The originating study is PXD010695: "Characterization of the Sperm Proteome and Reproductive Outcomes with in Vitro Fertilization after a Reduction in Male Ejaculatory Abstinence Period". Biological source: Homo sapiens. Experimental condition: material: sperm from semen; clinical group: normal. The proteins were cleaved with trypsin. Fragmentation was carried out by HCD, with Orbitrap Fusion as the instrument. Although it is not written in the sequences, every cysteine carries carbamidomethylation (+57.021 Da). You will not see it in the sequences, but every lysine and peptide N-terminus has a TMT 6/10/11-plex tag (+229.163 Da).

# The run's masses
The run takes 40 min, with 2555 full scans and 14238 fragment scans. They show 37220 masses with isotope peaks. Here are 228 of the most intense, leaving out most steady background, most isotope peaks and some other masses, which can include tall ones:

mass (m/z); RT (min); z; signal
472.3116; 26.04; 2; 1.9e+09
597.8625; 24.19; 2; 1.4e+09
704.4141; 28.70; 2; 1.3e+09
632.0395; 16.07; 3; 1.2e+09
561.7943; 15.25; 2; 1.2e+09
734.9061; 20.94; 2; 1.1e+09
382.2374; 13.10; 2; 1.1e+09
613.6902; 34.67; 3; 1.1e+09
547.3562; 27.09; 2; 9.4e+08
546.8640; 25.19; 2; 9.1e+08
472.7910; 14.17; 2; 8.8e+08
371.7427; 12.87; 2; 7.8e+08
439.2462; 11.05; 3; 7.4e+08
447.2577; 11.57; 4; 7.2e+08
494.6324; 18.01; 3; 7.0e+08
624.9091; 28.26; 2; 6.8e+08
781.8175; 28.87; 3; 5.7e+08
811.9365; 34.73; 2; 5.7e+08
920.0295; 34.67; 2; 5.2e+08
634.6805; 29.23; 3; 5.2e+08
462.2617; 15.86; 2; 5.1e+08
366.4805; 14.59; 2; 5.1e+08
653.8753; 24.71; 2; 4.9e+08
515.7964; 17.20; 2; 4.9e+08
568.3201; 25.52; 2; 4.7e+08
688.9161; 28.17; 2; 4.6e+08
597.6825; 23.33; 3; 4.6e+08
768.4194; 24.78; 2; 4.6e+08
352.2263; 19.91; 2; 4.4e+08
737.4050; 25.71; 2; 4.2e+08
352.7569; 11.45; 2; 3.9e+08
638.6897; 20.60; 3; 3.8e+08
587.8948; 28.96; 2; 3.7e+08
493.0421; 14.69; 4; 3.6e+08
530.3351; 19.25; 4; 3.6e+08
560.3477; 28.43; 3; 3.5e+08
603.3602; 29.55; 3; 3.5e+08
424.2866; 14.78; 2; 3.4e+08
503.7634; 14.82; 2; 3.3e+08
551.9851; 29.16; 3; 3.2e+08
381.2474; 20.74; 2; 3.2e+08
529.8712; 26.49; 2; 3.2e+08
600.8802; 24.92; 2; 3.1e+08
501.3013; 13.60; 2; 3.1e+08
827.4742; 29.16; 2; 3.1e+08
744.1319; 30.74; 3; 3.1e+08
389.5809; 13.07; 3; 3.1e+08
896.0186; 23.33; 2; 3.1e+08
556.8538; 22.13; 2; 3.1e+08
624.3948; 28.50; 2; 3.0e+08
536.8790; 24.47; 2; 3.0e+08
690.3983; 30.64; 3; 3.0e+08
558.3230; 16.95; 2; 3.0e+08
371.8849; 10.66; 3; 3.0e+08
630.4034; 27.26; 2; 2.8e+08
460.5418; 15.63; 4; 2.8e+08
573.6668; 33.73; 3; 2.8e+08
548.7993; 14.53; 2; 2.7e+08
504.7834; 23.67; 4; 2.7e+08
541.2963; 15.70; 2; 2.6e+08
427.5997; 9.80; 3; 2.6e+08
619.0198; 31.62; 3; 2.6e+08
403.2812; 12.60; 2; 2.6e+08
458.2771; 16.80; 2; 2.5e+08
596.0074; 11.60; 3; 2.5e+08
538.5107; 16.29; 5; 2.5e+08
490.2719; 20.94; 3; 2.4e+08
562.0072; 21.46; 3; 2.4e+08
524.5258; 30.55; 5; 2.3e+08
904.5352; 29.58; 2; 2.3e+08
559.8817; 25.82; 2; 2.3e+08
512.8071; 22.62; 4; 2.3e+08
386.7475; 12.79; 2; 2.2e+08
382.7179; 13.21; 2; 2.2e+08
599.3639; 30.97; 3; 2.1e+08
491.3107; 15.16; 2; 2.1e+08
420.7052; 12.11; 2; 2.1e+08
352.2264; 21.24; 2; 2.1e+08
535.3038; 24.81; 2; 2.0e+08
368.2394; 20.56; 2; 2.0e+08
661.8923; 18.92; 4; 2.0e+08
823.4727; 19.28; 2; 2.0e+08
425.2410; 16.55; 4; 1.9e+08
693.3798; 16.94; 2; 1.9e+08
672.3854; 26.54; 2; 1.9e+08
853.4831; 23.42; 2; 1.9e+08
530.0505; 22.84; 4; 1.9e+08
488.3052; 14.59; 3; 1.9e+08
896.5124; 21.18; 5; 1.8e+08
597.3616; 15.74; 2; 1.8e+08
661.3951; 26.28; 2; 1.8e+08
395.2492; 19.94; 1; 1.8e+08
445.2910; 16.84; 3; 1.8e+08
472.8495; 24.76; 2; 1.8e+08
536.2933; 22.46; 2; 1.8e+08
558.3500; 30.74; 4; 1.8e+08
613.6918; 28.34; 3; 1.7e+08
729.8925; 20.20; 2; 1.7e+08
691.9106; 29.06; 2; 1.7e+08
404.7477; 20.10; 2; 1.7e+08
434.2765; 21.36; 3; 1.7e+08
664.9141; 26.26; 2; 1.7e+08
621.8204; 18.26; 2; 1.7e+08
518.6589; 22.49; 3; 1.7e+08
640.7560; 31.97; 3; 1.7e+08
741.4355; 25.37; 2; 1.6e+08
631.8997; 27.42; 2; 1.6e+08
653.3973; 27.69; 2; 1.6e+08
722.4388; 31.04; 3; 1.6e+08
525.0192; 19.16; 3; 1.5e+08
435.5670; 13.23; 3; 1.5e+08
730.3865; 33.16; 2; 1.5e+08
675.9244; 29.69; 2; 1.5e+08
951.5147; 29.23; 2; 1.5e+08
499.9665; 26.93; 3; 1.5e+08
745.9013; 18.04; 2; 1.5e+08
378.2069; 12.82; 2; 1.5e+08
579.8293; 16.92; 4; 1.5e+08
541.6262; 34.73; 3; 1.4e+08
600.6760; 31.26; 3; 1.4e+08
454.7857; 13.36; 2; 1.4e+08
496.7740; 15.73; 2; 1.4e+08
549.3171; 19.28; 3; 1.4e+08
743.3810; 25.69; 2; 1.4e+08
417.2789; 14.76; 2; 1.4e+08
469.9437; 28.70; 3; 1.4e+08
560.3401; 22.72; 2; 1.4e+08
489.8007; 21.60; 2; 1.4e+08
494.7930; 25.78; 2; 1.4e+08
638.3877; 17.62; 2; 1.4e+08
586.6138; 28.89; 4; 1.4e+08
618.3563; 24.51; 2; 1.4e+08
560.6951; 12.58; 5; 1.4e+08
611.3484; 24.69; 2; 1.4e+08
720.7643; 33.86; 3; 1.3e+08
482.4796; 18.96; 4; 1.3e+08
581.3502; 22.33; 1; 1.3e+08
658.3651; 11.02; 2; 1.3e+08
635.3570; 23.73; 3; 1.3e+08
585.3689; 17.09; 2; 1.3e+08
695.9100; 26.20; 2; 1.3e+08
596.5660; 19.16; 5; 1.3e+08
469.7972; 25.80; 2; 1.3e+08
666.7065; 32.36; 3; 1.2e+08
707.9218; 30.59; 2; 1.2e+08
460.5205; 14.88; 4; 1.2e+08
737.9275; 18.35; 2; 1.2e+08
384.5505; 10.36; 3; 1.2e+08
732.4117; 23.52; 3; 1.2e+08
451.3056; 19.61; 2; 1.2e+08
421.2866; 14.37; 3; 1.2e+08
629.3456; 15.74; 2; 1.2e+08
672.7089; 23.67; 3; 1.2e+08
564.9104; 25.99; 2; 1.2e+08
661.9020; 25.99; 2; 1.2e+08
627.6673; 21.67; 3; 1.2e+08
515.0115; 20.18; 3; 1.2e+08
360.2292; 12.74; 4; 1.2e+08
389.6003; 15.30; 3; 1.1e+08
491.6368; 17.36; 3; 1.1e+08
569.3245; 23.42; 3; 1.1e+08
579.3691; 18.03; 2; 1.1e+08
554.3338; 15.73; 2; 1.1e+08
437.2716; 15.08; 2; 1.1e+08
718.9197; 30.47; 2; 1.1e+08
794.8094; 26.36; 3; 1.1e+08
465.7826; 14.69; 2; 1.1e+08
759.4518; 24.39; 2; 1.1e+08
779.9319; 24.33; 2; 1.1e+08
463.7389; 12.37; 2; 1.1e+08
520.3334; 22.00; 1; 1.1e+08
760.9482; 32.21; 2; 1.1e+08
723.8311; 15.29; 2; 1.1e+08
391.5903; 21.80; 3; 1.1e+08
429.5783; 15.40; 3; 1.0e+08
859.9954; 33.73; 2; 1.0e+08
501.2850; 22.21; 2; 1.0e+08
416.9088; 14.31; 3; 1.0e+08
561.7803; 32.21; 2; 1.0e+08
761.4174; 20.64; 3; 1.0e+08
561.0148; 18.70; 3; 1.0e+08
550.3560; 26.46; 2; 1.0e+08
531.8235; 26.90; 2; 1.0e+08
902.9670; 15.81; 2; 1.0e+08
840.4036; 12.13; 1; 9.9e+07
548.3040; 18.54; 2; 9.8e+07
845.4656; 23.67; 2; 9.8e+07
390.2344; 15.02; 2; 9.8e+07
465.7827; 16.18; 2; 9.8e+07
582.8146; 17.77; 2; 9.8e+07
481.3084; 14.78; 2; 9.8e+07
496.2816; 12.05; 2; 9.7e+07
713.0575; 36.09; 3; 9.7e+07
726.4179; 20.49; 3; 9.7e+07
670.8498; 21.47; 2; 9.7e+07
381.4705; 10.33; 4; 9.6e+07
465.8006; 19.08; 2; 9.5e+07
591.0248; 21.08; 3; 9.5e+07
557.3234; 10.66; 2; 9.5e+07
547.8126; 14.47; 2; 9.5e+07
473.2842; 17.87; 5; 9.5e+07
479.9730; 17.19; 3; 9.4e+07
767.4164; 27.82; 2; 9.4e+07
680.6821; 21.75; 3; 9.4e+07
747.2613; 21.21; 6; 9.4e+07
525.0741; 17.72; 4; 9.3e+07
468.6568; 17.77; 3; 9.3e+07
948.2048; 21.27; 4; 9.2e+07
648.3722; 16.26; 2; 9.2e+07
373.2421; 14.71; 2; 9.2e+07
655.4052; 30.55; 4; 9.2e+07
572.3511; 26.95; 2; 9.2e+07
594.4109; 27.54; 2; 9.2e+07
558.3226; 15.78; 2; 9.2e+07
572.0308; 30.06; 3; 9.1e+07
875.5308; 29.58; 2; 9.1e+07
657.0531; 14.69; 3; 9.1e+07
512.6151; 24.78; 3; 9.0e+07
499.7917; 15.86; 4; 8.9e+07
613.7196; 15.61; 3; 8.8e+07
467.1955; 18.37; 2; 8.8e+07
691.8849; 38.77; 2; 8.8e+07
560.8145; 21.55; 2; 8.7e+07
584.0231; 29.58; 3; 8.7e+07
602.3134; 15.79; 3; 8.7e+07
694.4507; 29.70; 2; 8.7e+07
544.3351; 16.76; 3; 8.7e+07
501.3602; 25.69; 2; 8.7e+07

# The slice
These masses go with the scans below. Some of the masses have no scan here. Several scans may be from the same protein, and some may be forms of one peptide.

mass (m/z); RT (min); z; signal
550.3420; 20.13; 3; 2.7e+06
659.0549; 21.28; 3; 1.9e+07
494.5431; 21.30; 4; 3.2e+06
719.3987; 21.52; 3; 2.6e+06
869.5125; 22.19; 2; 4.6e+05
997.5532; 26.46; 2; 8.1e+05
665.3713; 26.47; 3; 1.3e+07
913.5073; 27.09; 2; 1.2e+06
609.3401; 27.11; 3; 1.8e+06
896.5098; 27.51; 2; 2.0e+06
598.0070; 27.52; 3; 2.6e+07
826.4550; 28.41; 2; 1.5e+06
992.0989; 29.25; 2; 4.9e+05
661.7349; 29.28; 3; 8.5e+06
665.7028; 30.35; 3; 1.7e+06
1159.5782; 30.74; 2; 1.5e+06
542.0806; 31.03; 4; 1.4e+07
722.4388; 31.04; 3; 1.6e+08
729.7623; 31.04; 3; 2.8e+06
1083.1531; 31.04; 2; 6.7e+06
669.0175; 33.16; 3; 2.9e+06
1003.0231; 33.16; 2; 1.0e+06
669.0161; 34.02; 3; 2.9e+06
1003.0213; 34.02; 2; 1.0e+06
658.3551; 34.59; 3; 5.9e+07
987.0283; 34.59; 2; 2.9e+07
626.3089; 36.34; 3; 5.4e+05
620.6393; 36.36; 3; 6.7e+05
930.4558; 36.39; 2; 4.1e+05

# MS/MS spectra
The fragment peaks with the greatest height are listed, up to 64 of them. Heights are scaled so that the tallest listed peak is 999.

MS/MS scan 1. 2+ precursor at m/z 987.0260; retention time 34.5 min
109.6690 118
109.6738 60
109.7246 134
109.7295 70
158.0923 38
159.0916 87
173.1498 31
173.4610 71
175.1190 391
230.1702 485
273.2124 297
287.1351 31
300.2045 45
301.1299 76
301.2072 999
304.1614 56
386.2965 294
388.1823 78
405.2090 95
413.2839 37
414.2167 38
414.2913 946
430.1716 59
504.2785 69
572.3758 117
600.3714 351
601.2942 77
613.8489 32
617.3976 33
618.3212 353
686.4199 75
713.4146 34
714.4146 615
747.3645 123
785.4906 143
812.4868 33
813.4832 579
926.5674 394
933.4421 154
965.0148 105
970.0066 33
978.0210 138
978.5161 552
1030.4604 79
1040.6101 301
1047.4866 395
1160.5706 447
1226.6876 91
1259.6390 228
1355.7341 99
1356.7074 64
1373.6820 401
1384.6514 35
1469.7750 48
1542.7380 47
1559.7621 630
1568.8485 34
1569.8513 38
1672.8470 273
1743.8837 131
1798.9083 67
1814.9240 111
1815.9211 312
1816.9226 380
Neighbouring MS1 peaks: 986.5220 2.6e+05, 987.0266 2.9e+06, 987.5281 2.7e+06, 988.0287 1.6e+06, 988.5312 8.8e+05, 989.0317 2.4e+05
Match: AIWNVINWENVTER
Chance of being right: 99%
Alternatives: none in contention
Marked peaks:
  158.0923 y1-NH3
  159.0916 Imm-W
  175.1190 y1
  230.1702 tag ion
  273.2124 a1
  287.1351 y2-NH3
  301.1299 int. WN
  301.2072 b1
  304.1614 y2
  386.2965 a2
  388.1823 y3-NH3
  405.2090 y3
  414.2167 int. IWN
  414.2913 b2
  430.1716 int. NWE
  504.2785 y4
  572.3758 a3
  600.3714 b3
  601.2942 y5-NH3
  618.3212 y5
  686.4199 a4
  714.4146 b4
  747.3645 y6
  785.4906 a5
  813.4832 b5
  926.5674 b6
  933.4421 y7
  978.0210 parent-H2O++
  978.5161 parent-NH3++
  1030.4604 y8-NH3
  1040.6101 b7
  1047.4866 y8
  1160.5706 y9
  1226.6876 b8
  1259.6390 y10
  1355.7341 b9
  1373.6820 y11
  1469.7750 b10
  1542.7380 y12-NH3
  1559.7621 y12
  1568.8485 b11
  1569.8513 b11 iso1
  1672.8470 y13

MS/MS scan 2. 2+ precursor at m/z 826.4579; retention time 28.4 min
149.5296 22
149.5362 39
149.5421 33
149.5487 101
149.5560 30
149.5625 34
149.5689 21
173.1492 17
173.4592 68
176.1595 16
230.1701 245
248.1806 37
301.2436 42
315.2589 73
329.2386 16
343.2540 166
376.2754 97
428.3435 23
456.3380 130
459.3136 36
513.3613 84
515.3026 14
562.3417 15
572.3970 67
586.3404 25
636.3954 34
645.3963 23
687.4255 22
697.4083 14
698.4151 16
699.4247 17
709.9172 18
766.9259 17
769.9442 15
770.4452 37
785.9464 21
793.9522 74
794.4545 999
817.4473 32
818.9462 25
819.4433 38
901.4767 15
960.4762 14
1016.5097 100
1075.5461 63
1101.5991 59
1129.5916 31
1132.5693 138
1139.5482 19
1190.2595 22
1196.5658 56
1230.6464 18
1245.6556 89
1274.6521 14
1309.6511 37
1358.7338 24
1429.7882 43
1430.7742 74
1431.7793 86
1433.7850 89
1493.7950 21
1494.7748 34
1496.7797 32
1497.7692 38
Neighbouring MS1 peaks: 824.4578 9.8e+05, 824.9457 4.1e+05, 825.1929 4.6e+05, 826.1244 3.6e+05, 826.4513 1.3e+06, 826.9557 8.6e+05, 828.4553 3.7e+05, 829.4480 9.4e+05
Match: LLGPCMDIM[+15.9949]K
Chance of being right: 99%
Alternatives: none in contention
Marked peaks:
  230.1701 tag ion
  315.2589 a1
  343.2540 b1
  376.2754 y1
  428.3435 a2
  456.3380 b2
  459.3136 y2-CH4SO
  513.3613 b3
  572.3970 y3-CH4SO
  636.3954 y3
  687.4255 y4-CH4SO
  770.4452 b5
  794.4545 parent-CH4SO++
  817.4473 parent-H2O++
  901.4767 b6
  1016.5097 b7
  1075.5461 y7-CH4SO
  1101.5991 a8
  1129.5916 b8
  1132.5693 y8-CH4SO
  1139.5482 y7
  1196.5658 y8
  1245.6556 y9-CH4SO
  1309.6511 y9

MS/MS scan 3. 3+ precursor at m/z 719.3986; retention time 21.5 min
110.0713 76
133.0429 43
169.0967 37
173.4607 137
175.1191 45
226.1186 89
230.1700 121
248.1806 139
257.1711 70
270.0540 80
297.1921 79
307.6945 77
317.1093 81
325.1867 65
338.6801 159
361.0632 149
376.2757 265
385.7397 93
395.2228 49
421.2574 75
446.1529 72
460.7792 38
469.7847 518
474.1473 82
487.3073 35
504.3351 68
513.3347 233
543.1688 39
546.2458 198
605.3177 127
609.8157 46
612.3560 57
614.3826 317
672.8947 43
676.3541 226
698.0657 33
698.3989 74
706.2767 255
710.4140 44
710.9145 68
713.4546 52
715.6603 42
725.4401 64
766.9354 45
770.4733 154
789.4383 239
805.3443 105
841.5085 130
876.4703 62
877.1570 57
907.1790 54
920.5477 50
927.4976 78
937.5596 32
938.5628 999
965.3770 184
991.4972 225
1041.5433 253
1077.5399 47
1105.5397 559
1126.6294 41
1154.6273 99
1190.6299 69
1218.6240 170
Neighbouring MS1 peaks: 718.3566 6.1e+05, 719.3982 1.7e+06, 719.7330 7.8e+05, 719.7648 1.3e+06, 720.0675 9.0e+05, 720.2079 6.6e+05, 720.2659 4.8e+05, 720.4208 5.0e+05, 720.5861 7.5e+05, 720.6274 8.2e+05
Match: EM[+15.9949]VALSDNIPAGVTHK
Chance of being right: 99%
Alternatives: none in contention
Marked peaks:
  110.0713 Imm-H
  169.0967 int. PA
  226.1186 int. PAG
  230.1700 tag ion
  257.1711 y2++
  307.6945 y3++
  317.1093 int. SDN
  325.1867 int. NIP
  376.2757 y1
  385.7397 y5++
  421.2574 y6++
  460.7792 y7-H2O++
  469.7847 y7++
  513.3347 y2
  605.3177 b3
  612.3560 b4-CH4SO
  614.3826 y3
  676.3541 b4
  698.0657 parent-CH4SO+++
  698.3989 parent-CH4SO+++ iso1
  713.4546 y4
  725.4401 b5-CH4SO
  770.4733 y5
  789.4383 b5
  841.5085 y6
  876.4703 b6
  920.5477 y7-H2O
  927.4976 b7-CH4SO
  938.5628 y7
  991.4972 b7
  1041.5433 b8-CH4SO
  1077.5399 a8
  1105.5397 b8
  1154.6273 b9-CH4SO
  1190.6299 a9
  1218.6240 b9

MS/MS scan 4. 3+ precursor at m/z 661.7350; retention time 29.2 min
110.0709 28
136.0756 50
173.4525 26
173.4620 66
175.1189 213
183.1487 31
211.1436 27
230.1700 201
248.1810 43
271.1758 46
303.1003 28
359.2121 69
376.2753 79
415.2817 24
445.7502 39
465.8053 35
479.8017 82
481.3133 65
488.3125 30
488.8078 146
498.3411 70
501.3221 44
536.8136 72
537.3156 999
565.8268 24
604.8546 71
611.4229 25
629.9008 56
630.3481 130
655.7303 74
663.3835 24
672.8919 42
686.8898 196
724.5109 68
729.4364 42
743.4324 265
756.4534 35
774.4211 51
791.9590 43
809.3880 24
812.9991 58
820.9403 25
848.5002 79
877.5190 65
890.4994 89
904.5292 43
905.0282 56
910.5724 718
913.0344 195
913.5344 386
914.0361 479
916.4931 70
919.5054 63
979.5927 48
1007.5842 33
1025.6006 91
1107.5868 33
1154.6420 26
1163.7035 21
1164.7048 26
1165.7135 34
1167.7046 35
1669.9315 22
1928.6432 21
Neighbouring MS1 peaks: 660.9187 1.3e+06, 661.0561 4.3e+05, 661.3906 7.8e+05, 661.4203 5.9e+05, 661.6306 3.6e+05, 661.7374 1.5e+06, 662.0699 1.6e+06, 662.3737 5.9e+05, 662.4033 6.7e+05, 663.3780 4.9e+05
Match: ELKEN[+0.9840]GELLPILR
Chance of being right: 99%
Alternatives: none in contention
Marked peaks:
  175.1189 y1
  183.1487 int. LP-CO
  211.1436 int. LP
  230.1700 tag ion
  271.1758 y2-NH3
  359.2121 b1
  415.2817 b3++
  479.8017 b4++
  481.3133 y4-NH3
  498.3411 y4
  537.3156 b5++
  565.8268 b6++
  611.4229 y5
  630.3481 b7++
  655.7303 parent-H2O+++
  686.8898 b8++
  724.5109 y6
  743.4324 b9++
  756.4534 y11++
  791.9590 b10++
  812.9991 y12++
  848.5002 b11++
  910.5724 y8
  1007.5842 y9-H2O
  1025.6006 y9
  1154.6420 y10

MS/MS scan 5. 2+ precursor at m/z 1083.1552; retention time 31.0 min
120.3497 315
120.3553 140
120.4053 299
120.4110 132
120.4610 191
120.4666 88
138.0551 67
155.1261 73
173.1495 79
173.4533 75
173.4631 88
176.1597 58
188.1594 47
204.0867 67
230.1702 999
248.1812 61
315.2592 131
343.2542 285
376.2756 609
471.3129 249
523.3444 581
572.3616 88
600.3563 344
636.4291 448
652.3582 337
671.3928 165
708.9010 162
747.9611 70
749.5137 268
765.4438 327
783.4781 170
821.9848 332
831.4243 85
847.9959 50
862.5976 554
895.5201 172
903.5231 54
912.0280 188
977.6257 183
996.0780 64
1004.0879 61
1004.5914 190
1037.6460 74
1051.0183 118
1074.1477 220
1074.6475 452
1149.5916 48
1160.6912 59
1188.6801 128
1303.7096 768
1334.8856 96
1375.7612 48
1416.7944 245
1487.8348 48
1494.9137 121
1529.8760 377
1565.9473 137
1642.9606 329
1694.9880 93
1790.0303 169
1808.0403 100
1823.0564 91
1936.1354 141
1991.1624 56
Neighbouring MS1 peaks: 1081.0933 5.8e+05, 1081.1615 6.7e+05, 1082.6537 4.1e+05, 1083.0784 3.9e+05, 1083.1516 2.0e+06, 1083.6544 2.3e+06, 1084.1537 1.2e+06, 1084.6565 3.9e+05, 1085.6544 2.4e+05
Match: LQEACKDILLFK
Chance of being right: 99%
Alternatives: none in contention
Marked peaks:
  230.1702 tag ion
  315.2592 a1
  343.2542 b1
  376.2756 y1
  471.3129 b2
  523.3444 y2
  572.3616 a3
  600.3563 b3
  636.4291 y3
  652.3582 b7++
  671.3928 b4
  708.9010 b8++
  747.9611 y8++
  749.5137 y4
  765.4438 b9++
  783.4781 y9++
  821.9848 b10++
  831.4243 b5
  847.9959 y10++
  862.5976 y5
  895.5201 b11++
  903.5231 y11-NH3++
  912.0280 y11++
  977.6257 y6
  1074.1477 parent-H2O++
  1074.6475 parent-NH3++
  1160.6912 a6
  1188.6801 b6
  1303.7096 b7
  1334.8856 y7
  1416.7944 b8
  1494.9137 y8
  1529.8760 b9
  1565.9473 y9
  1642.9606 b10
  1694.9880 y10
  1790.0303 b11
  1823.0564 y11

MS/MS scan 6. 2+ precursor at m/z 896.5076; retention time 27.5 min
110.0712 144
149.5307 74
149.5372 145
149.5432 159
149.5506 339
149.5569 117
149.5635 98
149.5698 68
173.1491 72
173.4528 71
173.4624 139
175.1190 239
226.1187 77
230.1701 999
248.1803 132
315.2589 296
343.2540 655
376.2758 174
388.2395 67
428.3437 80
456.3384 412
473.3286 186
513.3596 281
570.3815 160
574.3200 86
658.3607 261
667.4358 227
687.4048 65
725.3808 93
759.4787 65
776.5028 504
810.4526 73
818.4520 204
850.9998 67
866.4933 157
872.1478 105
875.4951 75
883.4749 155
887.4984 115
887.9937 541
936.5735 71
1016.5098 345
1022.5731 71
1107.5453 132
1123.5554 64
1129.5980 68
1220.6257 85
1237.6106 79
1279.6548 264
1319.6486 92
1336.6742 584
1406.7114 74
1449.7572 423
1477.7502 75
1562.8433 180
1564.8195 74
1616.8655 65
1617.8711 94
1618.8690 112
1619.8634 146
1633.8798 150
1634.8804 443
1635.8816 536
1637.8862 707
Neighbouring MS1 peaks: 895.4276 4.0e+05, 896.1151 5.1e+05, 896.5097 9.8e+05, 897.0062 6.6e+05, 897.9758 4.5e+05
Against scan 2, this peptide measures about 140.10 Da heavier. Shared peaks include that scan's b1, b2, b3, b7 and b8. Moved by the same mass: that scan's y3 to 776.5028 (y4 here), y7 to 1279.6548 (y8 here), y8 to 1336.6742 (y9 here), y9 to 1449.7572 (y10 here).
Match: LLGPCMDIMKR
Chance of being right: 99%
Alternatives: none in contention
Marked peaks:
  175.1190 y1
  230.1701 tag ion
  315.2589 a1
  343.2540 b1
  428.3437 a2
  456.3384 b2
  513.3596 b3
  725.3808 y10++
  759.4787 y4-NH3
  776.5028 y4
  883.4749 b6-H2O
  887.4984 parent-H2O++
  887.9937 parent-NH3++
  1016.5098 b7
  1022.5731 y6
  1129.5980 b8
  1279.6548 y8
  1319.6486 y9-NH3
  1336.6742 y9
  1449.7572 y10

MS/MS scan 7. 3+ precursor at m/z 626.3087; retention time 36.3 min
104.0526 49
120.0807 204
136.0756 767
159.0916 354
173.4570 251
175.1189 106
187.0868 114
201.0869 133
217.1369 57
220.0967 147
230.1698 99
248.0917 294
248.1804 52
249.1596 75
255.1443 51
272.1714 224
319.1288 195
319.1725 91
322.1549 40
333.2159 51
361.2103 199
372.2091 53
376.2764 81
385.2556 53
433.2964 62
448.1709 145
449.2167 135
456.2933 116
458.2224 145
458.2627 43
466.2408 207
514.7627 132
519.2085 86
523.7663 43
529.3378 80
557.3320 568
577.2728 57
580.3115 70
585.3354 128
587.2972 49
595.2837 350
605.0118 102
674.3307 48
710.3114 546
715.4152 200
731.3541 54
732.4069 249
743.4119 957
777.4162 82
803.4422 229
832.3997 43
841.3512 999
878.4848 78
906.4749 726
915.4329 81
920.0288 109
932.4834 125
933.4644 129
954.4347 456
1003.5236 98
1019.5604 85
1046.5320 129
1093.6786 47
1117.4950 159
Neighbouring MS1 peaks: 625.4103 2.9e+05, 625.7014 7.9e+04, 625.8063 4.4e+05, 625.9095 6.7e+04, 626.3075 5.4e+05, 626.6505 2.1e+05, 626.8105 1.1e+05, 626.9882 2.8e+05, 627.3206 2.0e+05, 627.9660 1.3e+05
Match: MPVWYIM[+15.9949]DEFGSR with an M+1 precursor
Chance of being right: 99%
Alternatives: none in contention
Marked peaks:
  104.0526 Imm-M
  120.0807 Imm-F
  136.0756 Imm-Y
  159.0916 Imm-W
  175.1189 y1
  230.1698 tag ion
  319.1725 y3
  333.2159 a1
  361.2103 b1
  449.2167 y4-NH3
  458.2627 b2
  466.2408 y4
  529.3378 a3
  557.3320 b3
  577.2728 y5-H2O
  595.2837 y5
  710.3114 y6
  715.4152 a4
  743.4119 b4
  878.4848 a5
  906.4749 b5
  1019.5604 b6

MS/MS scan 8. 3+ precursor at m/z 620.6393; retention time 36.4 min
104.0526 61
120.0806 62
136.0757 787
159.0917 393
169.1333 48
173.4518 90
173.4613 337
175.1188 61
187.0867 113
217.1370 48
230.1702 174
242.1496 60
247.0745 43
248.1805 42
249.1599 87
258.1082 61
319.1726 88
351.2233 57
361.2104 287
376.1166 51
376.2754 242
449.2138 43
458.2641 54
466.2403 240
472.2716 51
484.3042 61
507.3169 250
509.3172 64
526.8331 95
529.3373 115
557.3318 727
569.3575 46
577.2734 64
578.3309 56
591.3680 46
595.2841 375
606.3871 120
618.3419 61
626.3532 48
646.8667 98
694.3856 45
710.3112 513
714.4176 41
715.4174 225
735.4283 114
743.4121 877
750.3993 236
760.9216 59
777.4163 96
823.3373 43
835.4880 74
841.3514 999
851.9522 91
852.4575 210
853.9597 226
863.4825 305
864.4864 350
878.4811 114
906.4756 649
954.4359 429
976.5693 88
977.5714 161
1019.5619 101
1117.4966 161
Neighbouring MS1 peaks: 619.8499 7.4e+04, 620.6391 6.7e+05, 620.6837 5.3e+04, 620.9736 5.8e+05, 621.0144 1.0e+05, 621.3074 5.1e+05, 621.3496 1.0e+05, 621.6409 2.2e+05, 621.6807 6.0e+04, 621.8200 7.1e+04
Match: MPVWYIMDEFGSR
Chance of being right: 99%
Alternatives: none in contention
Marked peaks:
  104.0526 Imm-M
  120.0806 Imm-F
  136.0757 Imm-Y
  159.0917 Imm-W
  175.1188 y1
  230.1702 tag ion
  247.0745 int. MD
  319.1726 y3
  361.2104 b1
  376.1166 int. MDE
  449.2138 y4-NH3
  458.2641 b2
  466.2403 y4
  529.3373 a3
  557.3318 b3
  577.2734 y5-H2O
  595.2841 y5
  710.3112 y6
  715.4174 a4
  743.4121 b4
  823.3373 y7-H2O
  841.3514 y7
  878.4811 a5
  906.4756 b5
  954.4359 y8
  1019.5619 b6
  1117.4966 y9

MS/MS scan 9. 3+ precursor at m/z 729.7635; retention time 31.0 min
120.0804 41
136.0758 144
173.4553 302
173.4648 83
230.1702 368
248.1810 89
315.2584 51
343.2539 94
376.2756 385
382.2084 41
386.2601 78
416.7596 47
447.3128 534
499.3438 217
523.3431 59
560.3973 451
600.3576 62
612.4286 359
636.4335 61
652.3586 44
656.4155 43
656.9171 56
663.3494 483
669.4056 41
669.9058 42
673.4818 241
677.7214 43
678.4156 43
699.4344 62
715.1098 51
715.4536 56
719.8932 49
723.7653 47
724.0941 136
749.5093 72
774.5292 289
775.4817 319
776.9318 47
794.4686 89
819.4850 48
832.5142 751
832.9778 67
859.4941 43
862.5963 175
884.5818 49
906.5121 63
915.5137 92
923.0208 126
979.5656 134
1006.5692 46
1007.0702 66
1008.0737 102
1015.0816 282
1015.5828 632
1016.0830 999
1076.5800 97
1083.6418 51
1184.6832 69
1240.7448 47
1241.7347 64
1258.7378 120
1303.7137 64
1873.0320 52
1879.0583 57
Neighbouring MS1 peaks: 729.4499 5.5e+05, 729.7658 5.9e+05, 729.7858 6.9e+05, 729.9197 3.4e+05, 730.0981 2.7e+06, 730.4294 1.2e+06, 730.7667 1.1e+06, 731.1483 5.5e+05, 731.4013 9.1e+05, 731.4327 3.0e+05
Compared with scan 5, the neutral mass is about 21.97 Da heavier. The peaks in common include that scan's b1, b3, y1, y2, y3, y4 and y5. Shifted by that mass, divided by the ion's charge: that scan's b7++ to 663.3494, b8++ to 719.8932, b10++ to 832.9778, b11++ to 906.5121, y9++ to 794.4686.
Match: LQEACKDILLFK + a sodium ion in place of a proton (+21.982 Da) (site open)
Chance of being right: 90%
Alternatives: none in contention
Marked peaks:
  120.0804 Imm-F
  230.1702 tag ion
  315.2584 a1
  343.2539 b1
  376.2756 y1
  523.3431 y2
  600.3576 b3
  636.4335 y3
  663.3494 b7++
  719.8932 b8++
  723.7653 parent-H2O+++
  724.0941 parent-NH3+++
  749.5093 y4
  794.4686 y9++
  832.9778 b10++
  862.5963 y5
  906.5121 b11++
  923.0208 y11++

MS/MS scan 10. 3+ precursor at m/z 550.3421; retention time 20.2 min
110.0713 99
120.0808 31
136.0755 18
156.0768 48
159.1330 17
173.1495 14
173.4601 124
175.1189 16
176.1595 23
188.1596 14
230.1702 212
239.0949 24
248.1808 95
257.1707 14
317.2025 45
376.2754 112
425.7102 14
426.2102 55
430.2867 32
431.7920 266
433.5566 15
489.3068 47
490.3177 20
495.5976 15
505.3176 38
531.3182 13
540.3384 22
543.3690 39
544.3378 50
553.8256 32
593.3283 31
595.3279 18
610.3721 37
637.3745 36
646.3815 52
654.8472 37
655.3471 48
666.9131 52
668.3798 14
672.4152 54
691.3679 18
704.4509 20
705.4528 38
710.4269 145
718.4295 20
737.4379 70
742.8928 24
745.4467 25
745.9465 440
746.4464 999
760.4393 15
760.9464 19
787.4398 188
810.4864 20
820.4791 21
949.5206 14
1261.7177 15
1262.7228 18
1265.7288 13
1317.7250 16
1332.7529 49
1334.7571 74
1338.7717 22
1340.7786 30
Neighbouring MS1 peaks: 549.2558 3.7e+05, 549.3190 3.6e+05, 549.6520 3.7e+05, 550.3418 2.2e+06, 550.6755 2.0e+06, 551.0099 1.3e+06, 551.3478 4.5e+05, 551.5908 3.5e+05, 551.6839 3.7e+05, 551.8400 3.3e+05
Match: SLLEDKEK
Chance of being right: 99%
Alternatives: none in contention
Marked peaks:
  230.1702 tag ion
  317.2025 b1
  376.2754 y1
  430.2867 b2
  431.7920 y3++
  489.3068 y4++
  505.3176 y2
  543.3690 b3
  544.3378 parent-H2O+++
  553.8256 y5++
  610.3721 y6++
  637.3745 b7++
  666.9131 y7++
  672.4152 b4
  787.4398 b5

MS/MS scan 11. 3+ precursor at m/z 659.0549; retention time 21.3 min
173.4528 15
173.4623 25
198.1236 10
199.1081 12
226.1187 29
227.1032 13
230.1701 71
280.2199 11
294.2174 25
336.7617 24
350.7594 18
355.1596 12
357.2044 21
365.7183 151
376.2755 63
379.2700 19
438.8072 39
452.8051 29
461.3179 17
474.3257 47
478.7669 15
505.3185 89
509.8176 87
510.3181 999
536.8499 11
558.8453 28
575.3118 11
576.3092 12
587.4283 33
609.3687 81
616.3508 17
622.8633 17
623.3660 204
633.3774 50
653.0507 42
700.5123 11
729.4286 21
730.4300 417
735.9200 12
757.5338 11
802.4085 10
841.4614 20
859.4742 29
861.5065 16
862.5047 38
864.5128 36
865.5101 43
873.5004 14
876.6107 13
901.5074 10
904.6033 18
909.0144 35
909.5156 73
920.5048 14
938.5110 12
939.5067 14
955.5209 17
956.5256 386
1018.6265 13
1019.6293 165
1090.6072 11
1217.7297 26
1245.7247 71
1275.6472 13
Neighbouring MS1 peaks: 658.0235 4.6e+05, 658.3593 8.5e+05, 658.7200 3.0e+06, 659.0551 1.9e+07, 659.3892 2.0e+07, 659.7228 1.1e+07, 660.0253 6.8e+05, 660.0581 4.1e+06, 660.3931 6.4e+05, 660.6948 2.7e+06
Match: KIGFDPEPQEK
Chance of being right: 99%
Alternatives: none in contention
Marked peaks:
  198.1236 int. PQ-CO
  199.1081 int. PE-CO
  226.1187 int. PQ
  227.1032 int. PE
  230.1701 tag ion
  294.2174 b1++
  350.7594 b2++
  355.1596 int. EPQ
  357.2044 y4-NH3++
  365.7183 y4++
  376.2755 y1
  379.2700 b3++
  452.8051 b4++
  478.7669 y6++
  505.3185 y2
  510.3181 b5++
  558.8453 b6++
  587.4283 b1
  616.3508 y3-NH3
  623.3660 b7++
  633.3774 y3
  653.0507 parent-H2O+++
  700.5123 b2
  730.4300 y4
  735.9200 b9++
  757.5338 b3
  841.4614 y5-H2O
  859.4742 y5
  876.6107 a4
  904.6033 b4
  938.5110 y6-H2O
  939.5067 y6-NH3
  956.5256 y6
  1019.6293 b5
  1217.7297 a7
  1245.7247 b7
  1275.6472 y9

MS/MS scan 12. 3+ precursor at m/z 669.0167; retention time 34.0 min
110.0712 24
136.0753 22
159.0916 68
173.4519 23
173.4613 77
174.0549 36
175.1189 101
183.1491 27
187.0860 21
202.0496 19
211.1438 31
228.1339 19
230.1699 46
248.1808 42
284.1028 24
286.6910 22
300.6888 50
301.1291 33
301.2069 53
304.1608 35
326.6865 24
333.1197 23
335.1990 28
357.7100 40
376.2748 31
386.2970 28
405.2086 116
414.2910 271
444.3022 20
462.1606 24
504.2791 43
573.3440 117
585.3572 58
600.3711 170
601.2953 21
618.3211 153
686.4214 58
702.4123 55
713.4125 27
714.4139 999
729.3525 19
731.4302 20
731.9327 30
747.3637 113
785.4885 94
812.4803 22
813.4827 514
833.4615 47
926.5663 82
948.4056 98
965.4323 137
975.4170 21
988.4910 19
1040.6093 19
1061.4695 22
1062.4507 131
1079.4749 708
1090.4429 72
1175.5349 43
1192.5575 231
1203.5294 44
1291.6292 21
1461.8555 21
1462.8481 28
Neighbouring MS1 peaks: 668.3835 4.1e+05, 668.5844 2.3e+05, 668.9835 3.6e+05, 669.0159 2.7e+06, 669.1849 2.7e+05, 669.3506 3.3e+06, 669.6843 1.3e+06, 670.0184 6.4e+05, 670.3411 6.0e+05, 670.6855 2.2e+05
Against scan 1, the neutral mass is about 31.99 Da heavier. The peaks in common include scan 1's b6, b7, y1, y2, y3, y4, y5 and y6. Shifted by that mass: scan 1's y7 to 965.4323, y8 to 1079.4749, y9 to 1192.5575, y10 to 1291.6292.
Match: AIWNVINW[+31.9898]ENVTER
Chance of being right: 90%
Alternatives: none in contention
Marked peaks:
  159.0916 Imm-W
  175.1189 y1
  228.1339 int. IN
  230.1699 tag ion
  301.1291 int. WN
  301.2069 b1
  304.1608 y2
  333.1197 int. NW[+31.9898]
  386.2970 a2
  405.2086 y3
  414.2910 b2
  462.1606 int. NW[+31.9898]E
  504.2791 y4
  600.3711 b3
  601.2953 y5-NH3
  618.3211 y5
  686.4214 a4
  714.4139 b4
  729.3525 y6-H2O
  747.3637 y6
  785.4885 a5
  813.4827 b5
  926.5663 b6
  948.4056 y7-NH3
  965.4323 y7
  1040.6093 b7
  1061.4695 y8-H2O
  1062.4507 y8-NH3
  1079.4749 y8
  1175.5349 y9-NH3
  1192.5575 y9
  1291.6292 y10

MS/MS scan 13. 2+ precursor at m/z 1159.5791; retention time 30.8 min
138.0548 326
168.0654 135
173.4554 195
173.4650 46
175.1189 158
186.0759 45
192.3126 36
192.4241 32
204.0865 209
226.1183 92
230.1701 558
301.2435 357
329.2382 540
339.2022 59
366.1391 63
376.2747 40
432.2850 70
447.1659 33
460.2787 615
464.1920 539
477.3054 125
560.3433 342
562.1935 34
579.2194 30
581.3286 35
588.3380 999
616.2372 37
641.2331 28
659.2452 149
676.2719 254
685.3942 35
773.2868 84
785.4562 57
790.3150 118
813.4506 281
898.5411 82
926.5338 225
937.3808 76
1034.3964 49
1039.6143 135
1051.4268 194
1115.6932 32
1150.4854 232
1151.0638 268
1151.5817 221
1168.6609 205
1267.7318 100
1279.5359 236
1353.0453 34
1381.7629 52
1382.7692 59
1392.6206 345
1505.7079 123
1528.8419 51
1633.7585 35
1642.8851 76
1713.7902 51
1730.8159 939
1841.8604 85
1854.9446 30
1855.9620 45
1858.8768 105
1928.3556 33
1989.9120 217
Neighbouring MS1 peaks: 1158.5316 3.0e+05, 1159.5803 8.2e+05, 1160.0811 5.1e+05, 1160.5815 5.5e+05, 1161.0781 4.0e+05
Match: VMQPQILEVNFNPDCER
Chance of being right: 99%
Alternatives: none in contention
Marked peaks:
  175.1189 y1
  226.1183 int. QP
  230.1701 tag ion
  301.2435 a1
  329.2382 b1
  339.2022 int. PQI
  432.2850 a2
  447.1659 y3-NH3
  460.2787 b2
  464.1920 y3
  560.3433 a3
  562.1935 y4-NH3
  579.2194 y4
  581.3286 int. PQILE
  588.3380 b3
  659.2452 y5-NH3
  676.2719 y5
  685.3942 b4
  773.2868 y6-NH3
  785.4562 a5
  790.3150 y6
  813.4506 b5
  898.5411 a6
  926.5338 b6
  937.3808 y7
  1034.3964 y8-NH3
  1039.6143 b7
  1051.4268 y8
  1150.4854 y9
  1151.0638 parent-NH3++
  1168.6609 b8
  1267.7318 b9
  1279.5359 y10
  1381.7629 b10
  1382.7692 b10 iso1
  1392.6206 y11
  1505.7079 y12
  1528.8419 b11
  1633.7585 y13
  1642.8851 b12
  1713.7902 y14-NH3
  1730.8159 y14
  1841.8604 y15-NH3
  1858.8768 y15
  1989.9120 y16

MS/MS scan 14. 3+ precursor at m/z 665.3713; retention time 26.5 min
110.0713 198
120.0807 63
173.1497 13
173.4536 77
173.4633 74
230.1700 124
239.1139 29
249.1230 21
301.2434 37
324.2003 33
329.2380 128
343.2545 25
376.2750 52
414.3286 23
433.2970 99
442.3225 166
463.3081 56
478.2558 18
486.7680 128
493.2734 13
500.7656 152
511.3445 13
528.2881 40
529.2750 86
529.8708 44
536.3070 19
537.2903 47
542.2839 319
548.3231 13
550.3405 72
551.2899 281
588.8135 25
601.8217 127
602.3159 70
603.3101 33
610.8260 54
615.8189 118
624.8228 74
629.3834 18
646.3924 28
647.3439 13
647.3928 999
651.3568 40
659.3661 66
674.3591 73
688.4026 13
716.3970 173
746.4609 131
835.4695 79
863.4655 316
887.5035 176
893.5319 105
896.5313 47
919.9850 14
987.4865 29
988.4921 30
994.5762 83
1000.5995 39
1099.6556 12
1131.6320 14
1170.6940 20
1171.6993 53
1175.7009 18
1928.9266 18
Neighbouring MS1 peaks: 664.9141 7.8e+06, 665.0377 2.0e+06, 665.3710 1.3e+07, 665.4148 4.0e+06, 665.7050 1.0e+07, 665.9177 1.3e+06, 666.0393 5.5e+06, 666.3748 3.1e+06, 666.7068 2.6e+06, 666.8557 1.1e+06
Match: VLCNFHTFVPSSK
Chance of being right: 99%
Alternatives: none in contention
Marked peaks:
  110.0713 Imm-H
  120.0807 Imm-F
  230.1700 tag ion
  239.1139 int. HT
  249.1230 int. TF
  301.2434 a1
  324.2003 y4++
  329.2380 b1
  376.2750 y1
  414.3286 a2
  442.3225 b2
  463.3081 y2
  500.7656 b6++
  542.2839 b7-H2O++
  550.3405 y3
  551.2899 b7++
  615.8189 b8-H2O++
  624.8228 b8++
  629.3834 y4-H2O
  647.3928 y4
  659.3661 parent-H2O+++
  674.3591 b9++
  688.4026 a4
  716.3970 b4
  746.4609 y5
  835.4695 a5
  863.4655 b5
  893.5319 y6
  994.5762 y7
  1131.6320 y8

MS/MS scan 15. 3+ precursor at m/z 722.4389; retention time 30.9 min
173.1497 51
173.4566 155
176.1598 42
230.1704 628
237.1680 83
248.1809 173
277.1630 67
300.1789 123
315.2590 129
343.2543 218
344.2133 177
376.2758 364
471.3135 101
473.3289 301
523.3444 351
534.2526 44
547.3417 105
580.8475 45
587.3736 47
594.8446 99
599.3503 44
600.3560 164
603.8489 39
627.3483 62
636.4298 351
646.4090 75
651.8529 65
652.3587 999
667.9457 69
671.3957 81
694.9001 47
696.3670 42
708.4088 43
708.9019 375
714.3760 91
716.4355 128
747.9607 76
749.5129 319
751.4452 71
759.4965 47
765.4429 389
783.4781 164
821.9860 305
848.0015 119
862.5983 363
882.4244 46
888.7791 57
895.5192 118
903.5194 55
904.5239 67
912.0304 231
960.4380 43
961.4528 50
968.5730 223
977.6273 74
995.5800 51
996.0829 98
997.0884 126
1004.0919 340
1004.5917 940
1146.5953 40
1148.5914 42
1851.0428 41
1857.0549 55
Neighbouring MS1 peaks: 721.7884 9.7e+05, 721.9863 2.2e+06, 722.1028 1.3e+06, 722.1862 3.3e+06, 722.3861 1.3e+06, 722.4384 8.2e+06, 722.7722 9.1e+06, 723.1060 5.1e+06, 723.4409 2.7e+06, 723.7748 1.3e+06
The same neutral mass as scan 5, at another charge and at about the same time. Recurring here: scan 5's y3, y4, y5, y6, y8++, y9++, y10++ and y11++.
Match: LQEACKDILLFK
Chance of being right: 99%
Alternatives: none in contention
Marked peaks:
  230.1704 tag ion
  315.2590 a1
  343.2543 b1
  376.2758 y1
  471.3135 b2
  523.3444 y2
  594.8446 b6++
  600.3560 b3
  636.4298 y3
  652.3587 b7++
  667.9457 y7++
  671.3957 b4
  708.9019 b8++
  716.4355 parent-H2O+++
  747.9607 y8++
  749.5129 y4
  765.4429 b9++
  783.4781 y9++
  821.9860 b10++
  848.0015 y10++
  862.5983 y5
  895.5192 b11++
  903.5194 y11-NH3++
  912.0304 y11++
  977.6273 y6
Apparently also in the isolation window: TYSWDNAQVILVGNK [z=3] - y3 547.3417, y4 646.4090, y5 759.4965, b5 882.4244

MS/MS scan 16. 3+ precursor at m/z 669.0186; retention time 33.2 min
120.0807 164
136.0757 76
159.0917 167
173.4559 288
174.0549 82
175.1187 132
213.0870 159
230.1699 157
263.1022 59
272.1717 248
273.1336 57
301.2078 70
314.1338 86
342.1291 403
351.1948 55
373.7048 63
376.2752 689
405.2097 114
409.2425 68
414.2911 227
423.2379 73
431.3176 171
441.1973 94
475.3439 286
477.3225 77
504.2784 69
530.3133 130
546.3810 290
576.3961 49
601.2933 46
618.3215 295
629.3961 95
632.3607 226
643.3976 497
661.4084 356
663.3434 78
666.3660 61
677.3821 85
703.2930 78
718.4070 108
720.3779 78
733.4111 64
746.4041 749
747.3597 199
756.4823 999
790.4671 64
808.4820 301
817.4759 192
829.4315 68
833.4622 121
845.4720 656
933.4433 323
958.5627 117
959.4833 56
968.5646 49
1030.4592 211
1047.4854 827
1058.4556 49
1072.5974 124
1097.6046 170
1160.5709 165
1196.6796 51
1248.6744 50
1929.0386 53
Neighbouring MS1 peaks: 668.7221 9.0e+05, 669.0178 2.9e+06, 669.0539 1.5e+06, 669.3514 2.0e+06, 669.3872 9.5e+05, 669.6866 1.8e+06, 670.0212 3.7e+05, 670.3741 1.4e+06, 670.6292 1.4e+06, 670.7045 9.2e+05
The same precursor as scan 12. A modification may sit on another residue here, which would move the fragments between the two sites. The peaks in common include that scan's b1, b2, y1, y3, y4, y5 and y6.
Match: AIW[+31.9898]NVINWENVTER
Chance of being right: 90%
Alternatives: none in contention
Marked peaks:
  159.0917 Imm-W
  175.1187 y1
  230.1699 tag ion
  301.2078 b1
  405.2097 y3
  414.2911 b2
  504.2784 y4
  601.2933 y5-NH3
  618.3215 y5
  632.3607 b3
  663.3434 parent-NH3+++
  718.4070 a4
  746.4041 b4
  747.3597 y6
  817.4759 a5
  845.4720 b5
  933.4433 y7
  958.5627 b6
  1030.4592 y8-NH3
  1047.4854 y8
  1072.5974 b7
  1160.5709 y9

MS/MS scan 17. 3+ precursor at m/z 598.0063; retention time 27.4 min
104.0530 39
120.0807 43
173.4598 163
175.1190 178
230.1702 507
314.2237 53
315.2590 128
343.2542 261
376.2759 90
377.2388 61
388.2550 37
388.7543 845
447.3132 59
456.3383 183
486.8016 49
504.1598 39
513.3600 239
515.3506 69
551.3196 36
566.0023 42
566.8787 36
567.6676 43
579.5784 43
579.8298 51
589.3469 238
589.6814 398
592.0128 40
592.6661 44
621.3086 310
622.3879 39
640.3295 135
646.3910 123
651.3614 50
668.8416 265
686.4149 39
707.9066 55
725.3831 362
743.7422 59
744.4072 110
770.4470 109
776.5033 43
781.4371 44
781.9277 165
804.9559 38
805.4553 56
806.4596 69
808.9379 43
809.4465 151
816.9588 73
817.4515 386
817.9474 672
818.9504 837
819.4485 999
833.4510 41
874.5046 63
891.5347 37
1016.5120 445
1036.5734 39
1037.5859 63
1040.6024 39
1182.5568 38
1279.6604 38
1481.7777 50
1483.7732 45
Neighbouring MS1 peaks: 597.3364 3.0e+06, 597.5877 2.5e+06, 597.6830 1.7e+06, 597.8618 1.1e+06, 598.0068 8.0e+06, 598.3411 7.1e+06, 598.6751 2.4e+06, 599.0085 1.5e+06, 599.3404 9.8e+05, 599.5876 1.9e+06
The same neutral mass as scan 6, at another charge and at about the same time. Shared peaks include scan 6's b1, b2, b3, b7, y1, y4, y8 and y10++.
Match: LLGPCMDIMKR
Chance of being right: 99%
Alternatives: none in contention
Marked peaks:
  104.0530 Imm-M
  175.1190 y1
  230.1702 tag ion
  315.2590 a1
  343.2542 b1
  388.7543 y4++
  456.3383 b2
  504.1598 int. PCMD
  513.3600 b3
  515.3506 y2-NH3
  640.3295 y8++
  646.3910 y3-NH3
  668.8416 y9++
  725.3831 y10++
  770.4470 b5
  776.5033 y4
  809.4465 b10++
  874.5046 y5-NH3
  891.5347 y5
  1016.5120 b7
  1279.6604 y8

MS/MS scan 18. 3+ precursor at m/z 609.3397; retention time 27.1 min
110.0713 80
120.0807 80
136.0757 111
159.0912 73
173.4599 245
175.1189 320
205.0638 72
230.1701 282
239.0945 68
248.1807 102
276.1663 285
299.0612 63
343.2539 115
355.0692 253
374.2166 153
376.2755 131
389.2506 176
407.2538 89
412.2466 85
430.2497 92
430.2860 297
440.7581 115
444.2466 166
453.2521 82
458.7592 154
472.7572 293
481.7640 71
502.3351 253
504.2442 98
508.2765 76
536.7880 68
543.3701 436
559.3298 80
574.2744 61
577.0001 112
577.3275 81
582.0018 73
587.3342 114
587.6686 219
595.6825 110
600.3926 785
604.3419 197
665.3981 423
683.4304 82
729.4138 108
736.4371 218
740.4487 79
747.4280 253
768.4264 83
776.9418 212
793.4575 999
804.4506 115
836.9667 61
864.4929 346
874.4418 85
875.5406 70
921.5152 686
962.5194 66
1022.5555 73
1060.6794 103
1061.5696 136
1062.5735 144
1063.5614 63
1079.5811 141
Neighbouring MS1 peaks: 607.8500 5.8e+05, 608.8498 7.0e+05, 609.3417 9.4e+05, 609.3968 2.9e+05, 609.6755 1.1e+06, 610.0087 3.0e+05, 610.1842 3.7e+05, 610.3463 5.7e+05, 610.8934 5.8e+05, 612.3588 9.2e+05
Match: SIIGM[+15.9949]GTGAGAYILTR
Chance of being right: 99%
Alternatives: none in contention
Marked peaks:
  136.0757 Imm-Y
  175.1189 y1
  205.0638 int. GM[+15.9949]
  230.1701 tag ion
  276.1663 y2
  389.2506 y3
  430.2860 b2
  502.3351 y4
  543.3701 b3
  600.3926 b4
  665.3981 y5
  683.4304 b5-CH4SO
  729.4138 b5-H2O
  736.4371 y6
  740.4487 b6-CH4SO
  747.4280 b5
  793.4575 y7
  804.4506 b6
  864.4929 y8
  921.5152 y9
  962.5194 b8
  1022.5555 y10
  1061.5696 y11-H2O
  1062.5735 y11-H2O iso1
  1079.5811 y11

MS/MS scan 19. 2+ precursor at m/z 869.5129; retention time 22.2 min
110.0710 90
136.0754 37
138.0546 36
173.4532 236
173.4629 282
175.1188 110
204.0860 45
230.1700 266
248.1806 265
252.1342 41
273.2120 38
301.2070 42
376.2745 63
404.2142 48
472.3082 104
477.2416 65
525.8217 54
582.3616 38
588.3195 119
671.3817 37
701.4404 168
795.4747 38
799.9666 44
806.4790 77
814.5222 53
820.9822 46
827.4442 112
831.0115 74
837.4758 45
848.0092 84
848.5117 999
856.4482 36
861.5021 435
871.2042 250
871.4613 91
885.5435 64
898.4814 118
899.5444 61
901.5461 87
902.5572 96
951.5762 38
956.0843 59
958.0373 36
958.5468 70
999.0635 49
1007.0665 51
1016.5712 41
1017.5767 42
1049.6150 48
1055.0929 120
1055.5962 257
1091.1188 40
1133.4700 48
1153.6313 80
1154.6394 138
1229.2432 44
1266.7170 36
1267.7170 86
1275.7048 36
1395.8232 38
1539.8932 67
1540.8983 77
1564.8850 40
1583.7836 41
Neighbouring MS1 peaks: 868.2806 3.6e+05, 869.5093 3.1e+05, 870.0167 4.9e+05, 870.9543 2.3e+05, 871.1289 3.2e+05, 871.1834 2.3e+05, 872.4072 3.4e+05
Match: not identified

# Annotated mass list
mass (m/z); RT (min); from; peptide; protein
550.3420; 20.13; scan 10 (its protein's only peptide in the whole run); SLLEDKEK; EPS8L1 (rests on one peptide)
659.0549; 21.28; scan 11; KIGFDPEPQEK; SPMIP4
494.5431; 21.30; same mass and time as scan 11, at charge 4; KIGFDPEPQEK; SPMIP4
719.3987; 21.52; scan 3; EM[+15.9949]VALSDNIPAGVTHK; SPMIP4
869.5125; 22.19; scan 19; unknown; -
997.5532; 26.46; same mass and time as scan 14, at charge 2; VLCNFHTFVPSSK; SPMIP4
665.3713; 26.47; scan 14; VLCNFHTFVPSSK; SPMIP4
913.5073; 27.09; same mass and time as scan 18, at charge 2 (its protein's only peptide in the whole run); SIIGM[+15.9949]GTGAGAYILTR; NDRG1 (rests on one peptide)
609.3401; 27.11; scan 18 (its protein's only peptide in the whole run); SIIGM[+15.9949]GTGAGAYILTR; NDRG1 (rests on one peptide)
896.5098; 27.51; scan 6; LLGPCMDIMKR; PRKAR2A
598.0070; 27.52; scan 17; LLGPCMDIMKR; PRKAR2A
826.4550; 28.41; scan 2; LLGPCMDIM[+15.9949]K; PRKAR2A
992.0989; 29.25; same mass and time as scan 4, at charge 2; ELKEN[+0.9840]GELLPILR; GLRX3
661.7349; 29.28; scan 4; ELKEN[+0.9840]GELLPILR; GLRX3
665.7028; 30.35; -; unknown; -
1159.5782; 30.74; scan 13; VMQPQILEVNFNPDCER; TTLL12
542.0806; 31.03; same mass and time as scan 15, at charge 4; LQEACKDILLFK; PRKAR2A (or a close relative)
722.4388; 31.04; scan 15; LQEACKDILLFK; PRKAR2A (or a close relative)
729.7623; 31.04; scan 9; LQEACKDILLFK plus a sodium ion in place of a proton (+21.982 Da), site not determined; PRKAR2A (or a close relative)
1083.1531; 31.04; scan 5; LQEACKDILLFK; PRKAR2A (or a close relative)
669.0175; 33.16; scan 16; AIW[+31.9898]NVINWENVTER; SOD2
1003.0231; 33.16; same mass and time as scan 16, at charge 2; AIW[+31.9898]NVINWENVTER; SOD2
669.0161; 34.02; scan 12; AIWNVINW[+31.9898]ENVTER; SOD2
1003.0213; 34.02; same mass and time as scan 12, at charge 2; AIWNVINW[+31.9898]ENVTER; SOD2
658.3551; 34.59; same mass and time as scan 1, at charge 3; AIWNVINWENVTER; SOD2
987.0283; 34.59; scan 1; AIWNVINWENVTER; SOD2
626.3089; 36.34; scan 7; MPVWYIM[+15.9949]DEFGSR with an M+1 precursor; TTLL12
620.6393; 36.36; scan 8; MPVWYIMDEFGSR; TTLL12
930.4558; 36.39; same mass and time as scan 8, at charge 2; MPVWYIMDEFGSR; TTLL12

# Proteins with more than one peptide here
- Scans 2, 5, 6, 9, 15 and 17: 3 peptides of cAMP-dependent protein kinase type II-alpha regulatory subunit (PRKAR2A, P13861). These scans cover residues 130-141 and 370-380 of its 404 residues. 1 of the peptides could also come from a close relative.
- Scans 3, 11 and 14: 3 peptides of Sperm-associated microtubule inner protein 4 (SPMIP4, Q8N865). These scans cover residues 310-320 and 363-391 of its 590 residues.
- Scans 7, 8 and 13: 2 peptides of Tubulin--tyrosine ligase-like protein 12 (TTLL12, Q14166). These scans cover residues 188-200 and 598-614 of its 644 residues.